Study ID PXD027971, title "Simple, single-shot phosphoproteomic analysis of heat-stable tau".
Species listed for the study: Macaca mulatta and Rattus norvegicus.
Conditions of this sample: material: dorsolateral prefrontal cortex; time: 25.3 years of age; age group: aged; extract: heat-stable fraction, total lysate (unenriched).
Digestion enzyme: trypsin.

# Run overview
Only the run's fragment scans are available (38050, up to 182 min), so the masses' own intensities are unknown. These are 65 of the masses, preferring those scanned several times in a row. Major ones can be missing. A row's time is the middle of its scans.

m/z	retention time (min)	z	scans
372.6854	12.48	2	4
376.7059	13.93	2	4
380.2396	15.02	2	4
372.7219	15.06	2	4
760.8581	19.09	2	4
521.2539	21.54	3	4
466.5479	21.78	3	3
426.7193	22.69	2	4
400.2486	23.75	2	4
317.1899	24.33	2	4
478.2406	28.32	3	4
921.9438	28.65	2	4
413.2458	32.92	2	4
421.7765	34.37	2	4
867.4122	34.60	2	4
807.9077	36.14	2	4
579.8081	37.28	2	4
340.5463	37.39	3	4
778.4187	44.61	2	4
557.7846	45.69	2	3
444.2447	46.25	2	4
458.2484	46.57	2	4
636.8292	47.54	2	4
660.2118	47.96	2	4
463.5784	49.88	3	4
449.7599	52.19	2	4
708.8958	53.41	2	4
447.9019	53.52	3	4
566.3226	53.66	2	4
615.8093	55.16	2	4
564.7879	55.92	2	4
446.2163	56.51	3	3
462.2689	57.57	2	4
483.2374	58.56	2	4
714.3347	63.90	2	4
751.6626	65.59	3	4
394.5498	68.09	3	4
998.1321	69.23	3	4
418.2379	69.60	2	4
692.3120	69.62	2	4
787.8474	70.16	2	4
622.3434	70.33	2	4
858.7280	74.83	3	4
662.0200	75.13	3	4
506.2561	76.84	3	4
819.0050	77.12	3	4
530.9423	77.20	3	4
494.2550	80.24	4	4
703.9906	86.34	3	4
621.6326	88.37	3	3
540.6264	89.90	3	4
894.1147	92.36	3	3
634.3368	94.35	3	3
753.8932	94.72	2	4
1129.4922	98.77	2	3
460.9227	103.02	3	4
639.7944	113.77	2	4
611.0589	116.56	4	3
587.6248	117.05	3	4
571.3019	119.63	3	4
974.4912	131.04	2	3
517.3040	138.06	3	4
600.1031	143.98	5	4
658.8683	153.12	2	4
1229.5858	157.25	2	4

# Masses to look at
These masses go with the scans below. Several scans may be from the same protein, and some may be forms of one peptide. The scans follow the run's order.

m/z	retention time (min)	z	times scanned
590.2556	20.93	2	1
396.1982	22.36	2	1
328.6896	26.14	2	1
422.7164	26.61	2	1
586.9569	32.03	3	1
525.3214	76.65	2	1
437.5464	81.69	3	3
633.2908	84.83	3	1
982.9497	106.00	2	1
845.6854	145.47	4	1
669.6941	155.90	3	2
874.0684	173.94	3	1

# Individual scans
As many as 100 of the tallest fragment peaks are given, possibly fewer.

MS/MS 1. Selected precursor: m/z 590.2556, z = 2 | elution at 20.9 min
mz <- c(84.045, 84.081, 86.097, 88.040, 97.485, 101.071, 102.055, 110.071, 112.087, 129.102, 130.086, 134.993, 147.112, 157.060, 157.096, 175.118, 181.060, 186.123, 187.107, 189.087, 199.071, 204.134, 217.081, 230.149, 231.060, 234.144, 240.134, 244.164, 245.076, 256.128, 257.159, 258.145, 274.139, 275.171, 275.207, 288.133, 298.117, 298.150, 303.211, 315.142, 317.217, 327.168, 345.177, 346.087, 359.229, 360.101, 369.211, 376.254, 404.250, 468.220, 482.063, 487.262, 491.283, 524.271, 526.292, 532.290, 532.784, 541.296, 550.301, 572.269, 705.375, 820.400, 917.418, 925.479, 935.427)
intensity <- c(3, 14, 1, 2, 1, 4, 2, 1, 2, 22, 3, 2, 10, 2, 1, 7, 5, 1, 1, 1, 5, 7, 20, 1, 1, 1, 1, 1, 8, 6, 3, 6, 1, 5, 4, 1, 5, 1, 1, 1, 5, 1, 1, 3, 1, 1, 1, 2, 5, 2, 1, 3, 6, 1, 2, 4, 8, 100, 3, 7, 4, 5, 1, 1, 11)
Ions assigned:
- y(1) +K, 147.112
- y(2) +K, 275.207
- y(3) +T, 376.254
- y(4) +D, 491.283
- y(6) +DV, 705.375
- y(7) +D, 820.400
- y(8) +D, 935.427
- y(8) 2+, 468.220
- b(2) +DE, 245.076
- b(3) +D, 360.101
- y(1)-H2O, 129.102
- y(1)-NH3, 130.086
- y(3)-NH3, 359.229
- y(8)-H2O, 917.418
- a(1), 88.040
- a(2), 217.081
- DTK-H2O internal, 327.168
- DTK internal, 345.177
- DDD internal, 346.087
- Imm-E-H2O, 84.045
- Imm-K-NH3, 84.081
- Imm-E, 102.055
Shortlist: {"DEDDDVDTKK": "99%"}
From: Prothymosin alpha (PTMA, F7GZS2)

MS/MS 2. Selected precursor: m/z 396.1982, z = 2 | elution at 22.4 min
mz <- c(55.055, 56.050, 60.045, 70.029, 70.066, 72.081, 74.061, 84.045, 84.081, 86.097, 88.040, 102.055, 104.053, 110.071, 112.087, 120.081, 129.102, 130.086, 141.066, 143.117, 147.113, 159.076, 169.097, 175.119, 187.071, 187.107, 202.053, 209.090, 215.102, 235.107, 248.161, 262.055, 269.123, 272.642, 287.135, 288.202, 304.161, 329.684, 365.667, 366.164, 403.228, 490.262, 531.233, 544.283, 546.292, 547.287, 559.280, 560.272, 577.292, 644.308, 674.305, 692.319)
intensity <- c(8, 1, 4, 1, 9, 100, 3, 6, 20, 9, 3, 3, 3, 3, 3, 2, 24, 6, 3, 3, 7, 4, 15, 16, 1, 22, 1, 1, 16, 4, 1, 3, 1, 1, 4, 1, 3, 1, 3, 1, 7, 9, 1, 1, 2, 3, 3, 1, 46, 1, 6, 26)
Ions assigned:
- y(1) +R, 175.119
- y(2) +E, 304.161
- y(3) +V, 403.228
- y(4) +S, 490.262
- y(5) +S, 577.292
- y(6) +D, 692.319
- b(2) +VD, 215.102
- y(2)-NH3, 287.135
- y(5)-H2O, 559.280
- y(5)-NH3, 560.272
- y(6)-H2O, 674.305
- a(2), 187.107
- Imm-S, 60.045
- Imm-V, 72.081
- Imm-E-H2O, 84.045
- Imm-D, 88.040
- Imm-E, 102.055
- Imm-R-NH3, 112.087
Shortlist: {"VDSSVER": "99%"}
From: Protein tyrosine phosphatase receptor type N2 (PTPRN2, F6UWH5)

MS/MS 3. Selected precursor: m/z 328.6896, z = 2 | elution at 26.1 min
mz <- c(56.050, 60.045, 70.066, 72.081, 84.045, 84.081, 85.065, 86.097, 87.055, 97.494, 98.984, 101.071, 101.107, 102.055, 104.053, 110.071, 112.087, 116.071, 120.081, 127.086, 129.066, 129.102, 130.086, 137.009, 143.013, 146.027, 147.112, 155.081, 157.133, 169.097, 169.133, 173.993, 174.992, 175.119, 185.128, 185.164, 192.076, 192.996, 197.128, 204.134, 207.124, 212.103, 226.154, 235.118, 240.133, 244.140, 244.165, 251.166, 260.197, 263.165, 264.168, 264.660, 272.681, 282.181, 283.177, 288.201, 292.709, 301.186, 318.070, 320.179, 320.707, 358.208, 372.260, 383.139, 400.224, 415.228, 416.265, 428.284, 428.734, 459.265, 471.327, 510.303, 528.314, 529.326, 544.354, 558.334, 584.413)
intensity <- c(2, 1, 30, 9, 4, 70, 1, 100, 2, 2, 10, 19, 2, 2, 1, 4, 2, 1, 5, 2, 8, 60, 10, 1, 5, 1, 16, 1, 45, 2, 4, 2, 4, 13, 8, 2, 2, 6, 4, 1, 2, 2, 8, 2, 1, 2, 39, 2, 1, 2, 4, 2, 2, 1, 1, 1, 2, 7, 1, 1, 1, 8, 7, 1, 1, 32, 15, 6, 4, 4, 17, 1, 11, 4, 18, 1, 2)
Ions assigned:
- y(1) +K, 147.112
- y(2) +G, 204.134
- y(3) +P, 301.186
- y(4) +G, 358.208
- y(5) +G, 415.228
- y(6) +L, 528.314
- y(6) 2+, 264.660
- b(2) +GA, 129.066
- y(1)-H2O, 129.102
- y(1)-NH3, 130.086
- y(3)-H2O, 283.177
- a(2), 101.071
- precursor-NH3 2+, 320.179
- GGP internal, 212.103
- Imm-P, 70.066
- Imm-K-NH3, 84.081
- Imm-L/I, 86.097
- Imm-K, 101.107
Shortlist: {"GALGGPGK": "99%"}
From: Protein tyrosine phosphatase receptor type N2 (PTPRN2, F6UWH5)

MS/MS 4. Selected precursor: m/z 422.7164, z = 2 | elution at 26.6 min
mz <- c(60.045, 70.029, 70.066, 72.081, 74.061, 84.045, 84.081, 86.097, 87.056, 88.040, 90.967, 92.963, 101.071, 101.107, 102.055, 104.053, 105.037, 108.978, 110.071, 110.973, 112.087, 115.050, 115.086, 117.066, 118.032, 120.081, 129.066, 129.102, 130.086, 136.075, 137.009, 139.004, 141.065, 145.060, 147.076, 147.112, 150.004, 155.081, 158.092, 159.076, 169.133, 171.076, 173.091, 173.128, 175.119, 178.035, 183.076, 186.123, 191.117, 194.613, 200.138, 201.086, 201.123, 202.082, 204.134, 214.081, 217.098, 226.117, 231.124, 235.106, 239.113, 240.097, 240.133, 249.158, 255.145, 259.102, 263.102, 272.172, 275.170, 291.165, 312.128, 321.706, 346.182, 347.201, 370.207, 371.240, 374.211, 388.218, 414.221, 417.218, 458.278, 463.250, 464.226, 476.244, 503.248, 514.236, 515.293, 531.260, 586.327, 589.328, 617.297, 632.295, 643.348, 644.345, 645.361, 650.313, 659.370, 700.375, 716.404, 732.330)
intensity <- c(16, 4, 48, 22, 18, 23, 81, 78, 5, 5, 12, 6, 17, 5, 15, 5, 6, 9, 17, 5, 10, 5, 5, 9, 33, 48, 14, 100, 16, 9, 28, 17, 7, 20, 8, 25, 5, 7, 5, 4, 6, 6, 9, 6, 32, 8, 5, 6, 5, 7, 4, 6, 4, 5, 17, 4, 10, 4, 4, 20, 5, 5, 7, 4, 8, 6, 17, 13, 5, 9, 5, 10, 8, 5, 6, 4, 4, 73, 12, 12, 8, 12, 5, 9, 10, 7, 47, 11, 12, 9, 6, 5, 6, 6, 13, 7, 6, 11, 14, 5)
Ions assigned:
- y(1) +R, 175.119
- y(2) +P, 272.172
- y(3) +V, 371.240
- y(4) +S, 458.278
- y(5) +G, 515.293
- y(6) +A, 586.327
- y(7) +G, 643.348
- y(8) +G, 700.375
- b(2) +SG, 145.060
- b(3) +G, 202.082
- b(4) +G, 259.102
- y(1)-NH3, 158.092
- y(2)-NH3, 255.145
- b(5)-H2O, 312.128
- a(1), 60.045
- a(2), 117.066
- Imm-P, 70.066
- Imm-V, 72.081
- Imm-R-NH3, 112.087
Shortlist: {"SGGGAGSVPR": "99%"}
From: SLAIN motif family member 2 (SLAIN2, A0A5F7ZI08)

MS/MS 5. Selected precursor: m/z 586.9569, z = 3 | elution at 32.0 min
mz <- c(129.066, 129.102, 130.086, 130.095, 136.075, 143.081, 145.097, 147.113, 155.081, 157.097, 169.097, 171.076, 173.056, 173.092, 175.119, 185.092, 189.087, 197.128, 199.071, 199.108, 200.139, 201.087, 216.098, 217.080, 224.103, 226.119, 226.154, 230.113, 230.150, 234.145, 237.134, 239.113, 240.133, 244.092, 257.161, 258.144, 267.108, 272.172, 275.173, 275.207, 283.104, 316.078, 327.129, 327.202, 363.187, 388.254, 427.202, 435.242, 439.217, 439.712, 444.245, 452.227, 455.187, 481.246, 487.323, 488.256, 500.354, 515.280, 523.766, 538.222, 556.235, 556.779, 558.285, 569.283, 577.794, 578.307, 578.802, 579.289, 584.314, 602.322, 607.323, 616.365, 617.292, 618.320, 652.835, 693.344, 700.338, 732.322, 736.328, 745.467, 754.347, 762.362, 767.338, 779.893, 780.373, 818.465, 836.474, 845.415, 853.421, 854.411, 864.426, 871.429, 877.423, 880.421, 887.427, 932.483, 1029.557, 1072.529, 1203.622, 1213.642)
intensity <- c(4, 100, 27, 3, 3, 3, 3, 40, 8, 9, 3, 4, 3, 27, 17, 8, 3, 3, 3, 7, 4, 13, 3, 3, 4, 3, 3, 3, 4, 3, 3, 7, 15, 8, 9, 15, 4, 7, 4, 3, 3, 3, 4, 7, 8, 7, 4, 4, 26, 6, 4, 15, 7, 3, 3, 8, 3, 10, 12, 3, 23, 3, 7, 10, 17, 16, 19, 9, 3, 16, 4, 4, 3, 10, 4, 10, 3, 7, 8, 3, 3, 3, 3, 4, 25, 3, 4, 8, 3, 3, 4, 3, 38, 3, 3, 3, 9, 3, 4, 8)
Ions assigned:
- y(1) +K, 147.113
- y(3) +SE, 363.187
- y(7), 693.344
- y(8) +S, 780.373
- y(9) +P, 877.423
- y(9) 2+, 439.217
- y(12) +PTK, 1203.622
- y(12) 2+, 602.322
- y(13) 2+ +T, 652.835
- b(2) +ST, 189.087
- b(4) +EH, 455.187
- b(5) +T, 556.235
- y(1)-H2O, 129.102
- y(1)-NH3, 130.086
- y(2)-H2O, 258.144
- y(3)-H2O 2+, 173.092
- y(4)-H2O, 444.245
- y(8)-H2O, 762.362
- b(2)-H2O, 171.076
- b(5)-H2O, 538.222
- b(7)-H2O, 736.328
- b(8)-H2O, 864.426
- b(9)-H2O 2+, 481.246
- PTK internal, 327.202
Shortlist: {"STEHTPTKPSGSSVSEK": "99%"}
From: Nuclear receptor coactivator 7 (NCOA7, A0A5F8A6J1)

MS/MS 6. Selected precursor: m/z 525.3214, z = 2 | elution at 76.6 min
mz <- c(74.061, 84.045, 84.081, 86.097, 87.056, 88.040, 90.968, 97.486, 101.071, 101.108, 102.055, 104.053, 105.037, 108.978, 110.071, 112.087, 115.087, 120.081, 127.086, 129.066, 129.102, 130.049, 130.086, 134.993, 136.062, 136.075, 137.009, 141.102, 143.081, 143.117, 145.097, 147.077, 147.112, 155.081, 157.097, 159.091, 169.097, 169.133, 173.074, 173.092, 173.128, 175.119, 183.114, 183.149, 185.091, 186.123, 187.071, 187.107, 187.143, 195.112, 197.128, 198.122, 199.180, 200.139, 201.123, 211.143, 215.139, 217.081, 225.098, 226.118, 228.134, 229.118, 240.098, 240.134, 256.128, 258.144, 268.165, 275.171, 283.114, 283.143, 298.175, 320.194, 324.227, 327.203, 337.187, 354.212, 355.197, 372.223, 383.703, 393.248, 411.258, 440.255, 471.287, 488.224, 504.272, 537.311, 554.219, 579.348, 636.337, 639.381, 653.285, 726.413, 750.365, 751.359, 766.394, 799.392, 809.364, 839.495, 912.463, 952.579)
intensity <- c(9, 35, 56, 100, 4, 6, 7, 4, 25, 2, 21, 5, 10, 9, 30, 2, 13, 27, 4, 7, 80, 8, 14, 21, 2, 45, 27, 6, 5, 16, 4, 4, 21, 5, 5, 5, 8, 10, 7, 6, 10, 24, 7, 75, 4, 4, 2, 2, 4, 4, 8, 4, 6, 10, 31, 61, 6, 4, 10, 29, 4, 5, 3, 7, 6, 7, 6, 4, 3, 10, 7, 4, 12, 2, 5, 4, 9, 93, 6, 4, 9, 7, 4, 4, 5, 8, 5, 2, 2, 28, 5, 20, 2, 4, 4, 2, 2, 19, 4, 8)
Ions assigned:
- y(1) +K, 147.112
- y(2) +Q, 275.171
- y(3) +P, 372.223
- y(4) +V, 471.287
- y(6) +PA, 639.381
- y(6) 2+, 320.194
- y(7) +S, 726.413
- y(8) +L, 839.495
- y(9) +L, 952.579
- b(2) +PL, 211.143
- b(3) +L, 324.227
- b(4) +S, 411.258
- b(6) +PA, 579.348
- y(1)-H2O, 129.102
- y(1)-NH3, 130.086
- y(2)-NH3, 258.144
- y(3)-H2O, 354.212
- y(3)-NH3, 355.197
- b(4)-H2O, 393.248
- a(2), 183.149
- SPA internal, 256.128
- PAV internal, 268.165
- LSP internal, 298.175
- Imm-Q-NH3, 84.045
- Imm-K-NH3, 84.081
- Imm-L/I, 86.097
- Imm-Q, 101.071
- Imm-K, 101.108
Shortlist: {"PLLSPAVPQK": "99%"}
From: Protein tyrosine phosphatase receptor type N2 (PTPRN2, F6UWH5)

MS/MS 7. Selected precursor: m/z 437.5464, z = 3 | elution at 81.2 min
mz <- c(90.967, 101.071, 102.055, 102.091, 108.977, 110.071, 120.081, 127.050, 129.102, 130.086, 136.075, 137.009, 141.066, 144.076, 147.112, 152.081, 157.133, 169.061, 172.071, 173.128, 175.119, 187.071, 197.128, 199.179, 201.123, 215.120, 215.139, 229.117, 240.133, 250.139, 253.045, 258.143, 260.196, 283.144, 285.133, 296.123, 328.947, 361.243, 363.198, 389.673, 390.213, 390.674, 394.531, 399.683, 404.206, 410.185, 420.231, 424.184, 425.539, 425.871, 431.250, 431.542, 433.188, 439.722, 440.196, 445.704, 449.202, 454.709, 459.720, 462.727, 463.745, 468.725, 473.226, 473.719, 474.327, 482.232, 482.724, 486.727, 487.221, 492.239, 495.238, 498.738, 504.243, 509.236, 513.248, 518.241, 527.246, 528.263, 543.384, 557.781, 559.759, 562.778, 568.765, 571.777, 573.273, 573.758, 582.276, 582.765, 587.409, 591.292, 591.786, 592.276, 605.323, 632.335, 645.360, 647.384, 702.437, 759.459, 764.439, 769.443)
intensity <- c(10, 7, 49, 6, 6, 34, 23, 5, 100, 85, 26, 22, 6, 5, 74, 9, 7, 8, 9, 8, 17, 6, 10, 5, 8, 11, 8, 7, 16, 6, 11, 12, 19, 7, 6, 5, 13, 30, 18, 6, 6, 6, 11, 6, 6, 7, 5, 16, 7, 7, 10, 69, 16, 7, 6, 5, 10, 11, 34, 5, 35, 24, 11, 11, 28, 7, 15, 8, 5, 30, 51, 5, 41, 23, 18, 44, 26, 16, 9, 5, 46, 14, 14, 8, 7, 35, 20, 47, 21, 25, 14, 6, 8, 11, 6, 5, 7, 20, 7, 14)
Ions assigned:
- y(1) +R, 175.119
- y(4) +EAE, 504.243
- y(5) +K, 632.335
- y(7) 2+ +YE, 462.727
- y(8) 2+ +E, 527.246
- b(6) 2+, 404.206
- b(7) 2+ +E, 468.725
- b(9) 2+ +AE, 568.765
- y(4)-NH3, 487.221
- y(8)-H2O 2+, 518.241
- b(7)-H2O 2+, 459.720
- b(8)-H2O 2+, 495.238
- b(9)-H2O 2+, 559.759
- precursor-H2O 3+, 431.542
- Imm-E, 102.055
- Imm-Y, 136.075
Shortlist: {"TREYEKEAER": "25%"}
From: RNA-binding protein 25 (RBM25, F7C691), if the peptide is right

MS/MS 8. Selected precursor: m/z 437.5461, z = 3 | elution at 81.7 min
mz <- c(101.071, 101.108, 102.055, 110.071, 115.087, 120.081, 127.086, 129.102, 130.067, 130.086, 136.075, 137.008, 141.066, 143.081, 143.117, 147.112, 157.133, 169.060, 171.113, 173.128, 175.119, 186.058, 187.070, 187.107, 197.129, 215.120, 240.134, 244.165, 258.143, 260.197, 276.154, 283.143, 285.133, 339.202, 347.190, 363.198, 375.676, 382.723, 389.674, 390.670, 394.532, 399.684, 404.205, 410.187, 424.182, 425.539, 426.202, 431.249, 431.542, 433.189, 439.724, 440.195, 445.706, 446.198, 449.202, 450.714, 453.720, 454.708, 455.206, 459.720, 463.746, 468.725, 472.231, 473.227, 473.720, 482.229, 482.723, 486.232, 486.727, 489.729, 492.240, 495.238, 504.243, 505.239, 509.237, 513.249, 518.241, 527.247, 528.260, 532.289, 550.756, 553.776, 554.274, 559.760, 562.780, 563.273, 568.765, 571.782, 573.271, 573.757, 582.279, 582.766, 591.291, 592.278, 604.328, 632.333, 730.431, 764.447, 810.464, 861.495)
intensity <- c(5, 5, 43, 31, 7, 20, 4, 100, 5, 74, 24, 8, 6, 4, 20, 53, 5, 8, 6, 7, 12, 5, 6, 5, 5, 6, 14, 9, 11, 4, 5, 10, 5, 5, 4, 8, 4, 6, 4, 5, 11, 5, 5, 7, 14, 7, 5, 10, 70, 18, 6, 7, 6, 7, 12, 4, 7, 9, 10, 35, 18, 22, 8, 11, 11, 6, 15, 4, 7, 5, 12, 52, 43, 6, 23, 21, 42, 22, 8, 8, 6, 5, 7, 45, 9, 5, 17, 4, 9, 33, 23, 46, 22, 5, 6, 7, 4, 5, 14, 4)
Ions assigned: none made
Shortlist: no peptide assigned

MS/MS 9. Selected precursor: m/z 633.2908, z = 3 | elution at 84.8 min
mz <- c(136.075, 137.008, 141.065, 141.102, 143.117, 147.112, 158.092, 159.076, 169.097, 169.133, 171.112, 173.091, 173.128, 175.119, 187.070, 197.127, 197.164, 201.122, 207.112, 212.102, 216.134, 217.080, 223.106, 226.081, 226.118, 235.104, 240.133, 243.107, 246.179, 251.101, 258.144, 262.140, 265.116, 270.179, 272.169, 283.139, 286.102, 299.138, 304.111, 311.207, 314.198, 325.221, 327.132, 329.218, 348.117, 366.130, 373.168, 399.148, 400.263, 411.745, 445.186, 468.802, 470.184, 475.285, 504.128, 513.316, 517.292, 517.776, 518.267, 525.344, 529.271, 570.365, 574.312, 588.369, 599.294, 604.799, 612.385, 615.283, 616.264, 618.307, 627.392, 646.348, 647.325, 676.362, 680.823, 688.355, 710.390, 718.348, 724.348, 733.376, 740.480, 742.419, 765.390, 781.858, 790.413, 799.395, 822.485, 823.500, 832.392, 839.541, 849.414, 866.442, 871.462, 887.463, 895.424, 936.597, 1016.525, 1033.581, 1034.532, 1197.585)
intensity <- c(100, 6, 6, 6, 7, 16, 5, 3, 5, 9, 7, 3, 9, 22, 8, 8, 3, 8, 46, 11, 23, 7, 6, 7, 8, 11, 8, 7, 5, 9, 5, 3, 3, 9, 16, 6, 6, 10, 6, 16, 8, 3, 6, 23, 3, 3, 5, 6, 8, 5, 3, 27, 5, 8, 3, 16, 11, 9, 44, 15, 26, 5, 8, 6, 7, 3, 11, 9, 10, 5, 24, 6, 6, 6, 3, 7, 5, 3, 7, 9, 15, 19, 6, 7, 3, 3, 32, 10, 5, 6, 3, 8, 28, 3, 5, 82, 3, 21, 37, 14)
Ions assigned:
- y(1) +R, 175.119
- y(2) +P, 272.169
- y(3) +K, 400.263
- y(5) +GI, 570.365
- y(6) +G, 627.392
- y(6) 2+, 314.198
- y(7) +D, 742.419
- y(8) +E, 871.462
- y(9) +Y, 1034.532
- y(9) 2+, 517.776
- y(10) +Y, 1197.585
- y(10) 2+, 599.294
- y(11) 2+ +Y, 680.823
- y(12) 2+ +S, 724.348
- y(13) 2+ +D, 781.858
- y(14) 2+ +T, 832.392
- b(2) +AY, 235.104
- y(1)-NH3, 158.092
- y(9)-H2O, 1016.525
- a(2), 207.112
- TDS-H2O internal, 286.102
- TDS internal, 304.111
- DSY-H2O internal, 348.117
- DSY internal, 366.130
- Imm-Y, 136.075
Shortlist: {"AYTDSYYYEDGGIKPR": "99%"}
From: Coiled-coil domain containing 50 (CCDC50, I0FPH2)

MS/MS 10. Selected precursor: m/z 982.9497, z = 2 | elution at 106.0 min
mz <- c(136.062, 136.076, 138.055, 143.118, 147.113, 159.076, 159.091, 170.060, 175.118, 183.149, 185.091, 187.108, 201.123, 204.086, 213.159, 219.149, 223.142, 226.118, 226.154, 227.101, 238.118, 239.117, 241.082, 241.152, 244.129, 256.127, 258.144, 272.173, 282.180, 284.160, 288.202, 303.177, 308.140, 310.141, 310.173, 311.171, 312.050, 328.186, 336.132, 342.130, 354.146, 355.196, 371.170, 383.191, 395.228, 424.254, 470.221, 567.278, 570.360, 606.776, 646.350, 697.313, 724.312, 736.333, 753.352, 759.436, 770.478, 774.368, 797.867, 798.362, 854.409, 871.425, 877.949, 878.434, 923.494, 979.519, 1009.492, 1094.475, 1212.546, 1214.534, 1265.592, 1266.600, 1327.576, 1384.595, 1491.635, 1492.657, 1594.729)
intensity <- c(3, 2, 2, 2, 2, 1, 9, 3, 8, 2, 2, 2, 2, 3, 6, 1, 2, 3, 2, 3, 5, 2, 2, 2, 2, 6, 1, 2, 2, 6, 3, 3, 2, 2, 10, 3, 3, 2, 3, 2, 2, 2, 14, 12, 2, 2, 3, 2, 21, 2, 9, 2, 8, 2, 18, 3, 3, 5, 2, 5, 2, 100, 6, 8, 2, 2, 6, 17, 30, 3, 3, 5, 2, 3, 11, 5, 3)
Ions assigned:
- y(1) +R, 175.118
- y(3) +GA, 303.177
- y(8), 774.368
- y(9) +P, 871.425
- y(12) +PED, 1212.546
- y(12) 2+, 606.776
- y(13) +D, 1327.576
- y(14) +G, 1384.595
- y(16) +PL, 1594.729
- y(16) 2+, 797.867
- b(3) +WPS, 371.170
- b(7), 753.352
- b(10) +PED, 1094.475
- TG internal, 159.076
- PS internal, 185.091
- PE internal, 227.101
- DPP internal, 310.141
- DPE internal, 342.130
- SPLG internal, 355.196
- PLGD internal, 383.191
- PSPL internal, 395.228
- PSPLGD internal, 567.278
- Imm-W, 159.091
Shortlist: {"WPSPLGDPEDPPSTGEGAR": "90%"}
From: Protein tyrosine phosphatase receptor type N2 (PTPRN2, F6UWH5)

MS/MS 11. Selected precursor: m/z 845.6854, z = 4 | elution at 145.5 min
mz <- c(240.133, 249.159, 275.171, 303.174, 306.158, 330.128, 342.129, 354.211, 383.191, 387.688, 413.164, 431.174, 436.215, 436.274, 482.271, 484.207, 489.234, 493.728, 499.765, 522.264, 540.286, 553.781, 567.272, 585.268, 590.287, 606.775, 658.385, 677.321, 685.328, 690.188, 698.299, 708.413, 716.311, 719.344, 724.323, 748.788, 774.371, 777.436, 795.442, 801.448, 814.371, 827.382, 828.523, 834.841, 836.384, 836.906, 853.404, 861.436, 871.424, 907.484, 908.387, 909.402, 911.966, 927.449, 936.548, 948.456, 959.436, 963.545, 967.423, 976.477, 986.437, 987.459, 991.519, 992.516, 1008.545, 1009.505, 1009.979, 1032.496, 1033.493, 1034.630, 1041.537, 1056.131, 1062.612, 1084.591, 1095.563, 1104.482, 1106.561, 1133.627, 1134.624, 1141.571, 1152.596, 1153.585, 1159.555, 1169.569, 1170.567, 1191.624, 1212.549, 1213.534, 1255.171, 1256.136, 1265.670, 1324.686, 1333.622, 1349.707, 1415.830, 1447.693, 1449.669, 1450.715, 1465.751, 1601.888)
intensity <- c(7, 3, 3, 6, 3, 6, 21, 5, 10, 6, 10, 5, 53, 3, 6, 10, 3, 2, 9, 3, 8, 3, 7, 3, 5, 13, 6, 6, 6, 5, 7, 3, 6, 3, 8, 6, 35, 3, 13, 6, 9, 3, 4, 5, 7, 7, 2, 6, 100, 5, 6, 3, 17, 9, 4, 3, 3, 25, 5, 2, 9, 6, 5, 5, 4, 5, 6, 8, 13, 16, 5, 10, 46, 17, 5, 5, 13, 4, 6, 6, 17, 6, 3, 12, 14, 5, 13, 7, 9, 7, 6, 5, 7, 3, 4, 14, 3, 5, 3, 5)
Relative to scan 10, the neutral mass is about 1414.83 Da heavier. Shared peaks include that scan's y(3), y(8), y(9), y(12) and y(12) 2+.
Ions assigned:
- y(3) +GAR, 303.174
- y(5) +GE, 489.234
- y(6) +T, 590.287
- y(7) +S, 677.321
- y(8) +P, 774.371
- y(8) 2+, 387.688
- y(9) +P, 871.424
- y(9) 2+, 436.215
- y(10) +D, 986.437
- y(10) 2+, 493.728
- y(12) +PE, 1212.549
- y(12) 2+, 606.775
- y(22) 2+, 1159.555
- b(6), 708.413
- b(7) +S, 795.442
- b(9) +PA, 963.545
- b(9) 2+, 482.271
- b(10) +V, 1062.612
- b(13) +PQK, 1415.830
- b(14) +W, 1601.888
- b(14) 2+, 801.448
- b(20) 2+, 1084.591
- y(9)-H2O, 853.404
- b(7)-H2O, 777.436
- b(28)-H2O 2+, 1465.751
- DPE internal, 342.129
- PQK internal, 354.211
- PLGD internal, 383.191
- PSPLGD internal, 567.272
Shortlist: {"MPRPLLSPAVPQKWPSPLGDPEDPPSTGEGAR": "90%"}
From: Protein tyrosine phosphatase receptor type N2 (PTPRN2, F6UWH5)

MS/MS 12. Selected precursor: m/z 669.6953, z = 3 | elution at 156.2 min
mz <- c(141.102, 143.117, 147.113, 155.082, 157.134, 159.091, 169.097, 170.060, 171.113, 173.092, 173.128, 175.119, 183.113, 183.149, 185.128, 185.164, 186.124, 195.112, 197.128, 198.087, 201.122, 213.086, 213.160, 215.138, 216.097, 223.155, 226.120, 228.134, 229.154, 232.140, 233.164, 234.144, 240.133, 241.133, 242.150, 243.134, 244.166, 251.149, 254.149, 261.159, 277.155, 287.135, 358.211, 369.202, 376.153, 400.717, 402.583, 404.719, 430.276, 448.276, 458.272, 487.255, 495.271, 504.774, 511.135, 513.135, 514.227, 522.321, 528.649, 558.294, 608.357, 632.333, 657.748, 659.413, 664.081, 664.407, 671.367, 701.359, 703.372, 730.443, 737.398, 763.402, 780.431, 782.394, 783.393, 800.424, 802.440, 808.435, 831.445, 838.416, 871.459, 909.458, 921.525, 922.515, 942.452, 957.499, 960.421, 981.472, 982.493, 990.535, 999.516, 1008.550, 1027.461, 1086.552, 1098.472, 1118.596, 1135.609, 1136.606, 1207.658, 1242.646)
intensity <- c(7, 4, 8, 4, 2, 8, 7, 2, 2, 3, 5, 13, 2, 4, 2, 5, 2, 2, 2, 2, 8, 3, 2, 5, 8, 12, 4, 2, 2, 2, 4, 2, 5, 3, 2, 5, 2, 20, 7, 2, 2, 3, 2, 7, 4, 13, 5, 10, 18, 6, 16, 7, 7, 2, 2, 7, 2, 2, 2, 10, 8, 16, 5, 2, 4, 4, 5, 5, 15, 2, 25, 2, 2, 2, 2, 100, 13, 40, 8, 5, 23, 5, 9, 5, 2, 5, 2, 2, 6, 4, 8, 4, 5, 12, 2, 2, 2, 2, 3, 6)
Ions assigned:
- y(1) +R, 175.119
- y(4) +ALA, 430.276
- y(6) +SD, 632.333
- y(7) +A, 703.372
- y(8) +P, 800.424
- y(8) 2+, 400.717
- y(9) +A, 871.459
- y(10) +Q, 999.516
- y(11) +S, 1086.552
- b(2) +HL, 251.149
- b(4) +PF, 495.271
- b(5) +L, 608.357
- b(6) +E, 737.398
- b(6) 2+, 369.202
- b(7) +A, 808.435
- b(7) 2+, 404.719
- b(8) +L, 921.525
- b(9) +S, 1008.550
- b(9) 2+, 504.774
- b(10) +Q, 1136.606
- b(11) +A, 1207.658
- y(8)-NH3, 783.393
- y(10)-NH3, 982.493
- b(9)-H2O, 990.535
- b(10)-H2O, 1118.596
- a(2), 223.155
- AP-CO internal, 141.102
- AL-CO internal, 157.134
- AP internal, 169.097
- LS-CO internal, 173.128
- LS-H2O internal, 183.113
- AL internal, 185.128
- SQ-H2O internal, 198.087
- LS internal, 201.122
- LE-CO internal, 215.138
- SQ internal, 216.097
- FL-CO internal, 233.164
- APA internal, 240.133
- LE internal, 243.134
- FL internal, 261.159
- SQA internal, 287.135
- LPF internal, 358.211
- PFLE internal, 487.255
- PFLEA internal, 558.294
Shortlist: {"HLPFLEALSQAPASDALAR": "99%"}
From: Protein tyrosine phosphatase receptor type N2 (PTPRN2, F6UWH5)

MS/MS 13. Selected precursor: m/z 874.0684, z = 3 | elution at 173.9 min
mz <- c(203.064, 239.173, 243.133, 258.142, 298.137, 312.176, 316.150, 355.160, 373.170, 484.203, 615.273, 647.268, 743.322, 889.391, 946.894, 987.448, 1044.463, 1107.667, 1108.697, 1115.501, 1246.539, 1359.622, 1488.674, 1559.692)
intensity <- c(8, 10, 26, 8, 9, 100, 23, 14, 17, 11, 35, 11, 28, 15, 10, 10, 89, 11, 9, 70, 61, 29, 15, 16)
Ions assigned:
- y(2) +HR, 312.176
- y(5) +GMD, 615.273
- y(6) +Q, 743.322
- y(8) +LM, 987.448
- y(9) +G, 1044.463
- y(10) +A, 1115.501
- y(11) +M, 1246.539
- y(12) +L, 1359.622
- y(13) +E, 1488.674
- y(14) +A, 1559.692
- y(16) 2+ +SM, 889.391
- y(17) 2+ +D, 946.894
- b(3) +GLS, 258.142
- b(4) +D, 373.170
- b(4)-H2O, 355.160
- SD internal, 203.064
- LE internal, 243.133
- LSD-H2O internal, 298.137
- LSD internal, 316.150
Shortlist: {"GLSDLELDSMAELMAGLMQGMDHR": "99%"}
From: Protein tyrosine phosphatase receptor type N2 (PTPRN2, F6UWH5)

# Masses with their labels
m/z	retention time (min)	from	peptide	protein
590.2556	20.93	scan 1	DEDDDVDTKK	PTMA
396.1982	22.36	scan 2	VDSSVER	PTPRN2
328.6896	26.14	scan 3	GALGGPGK	PTPRN2
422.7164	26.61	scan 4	SGGGAGSVPR	SLAIN2
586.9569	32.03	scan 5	STEHTPTKPSGSSVSEK	NCOA7
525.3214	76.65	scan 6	PLLSPAVPQK	PTPRN2
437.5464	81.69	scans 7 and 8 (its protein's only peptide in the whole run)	TREYEKEAER (only a guess)	RBM25, if the peptide is right (rests on one peptide)
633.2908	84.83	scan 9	AYTDSYYYEDGGIKPR	CCDC50
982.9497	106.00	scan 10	WPSPLGDPEDPPSTGEGAR	PTPRN2
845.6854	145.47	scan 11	MPRPLLSPAVPQKWPSPLGDPEDPPSTGEGAR	PTPRN2
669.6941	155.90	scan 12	HLPFLEALSQAPASDALAR	PTPRN2
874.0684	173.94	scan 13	GLSDLELDSMAELMAGLMQGMDHR	PTPRN2

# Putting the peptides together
- Scans 2, 3, 6, 10, 11, 12 and 13: 7 peptides of Protein tyrosine phosphatase receptor type N2 (PTPRN2, F6UWH5). These scans cover residues 154-172, 233-239, 275-306 and 323-354 of its 1015 residues.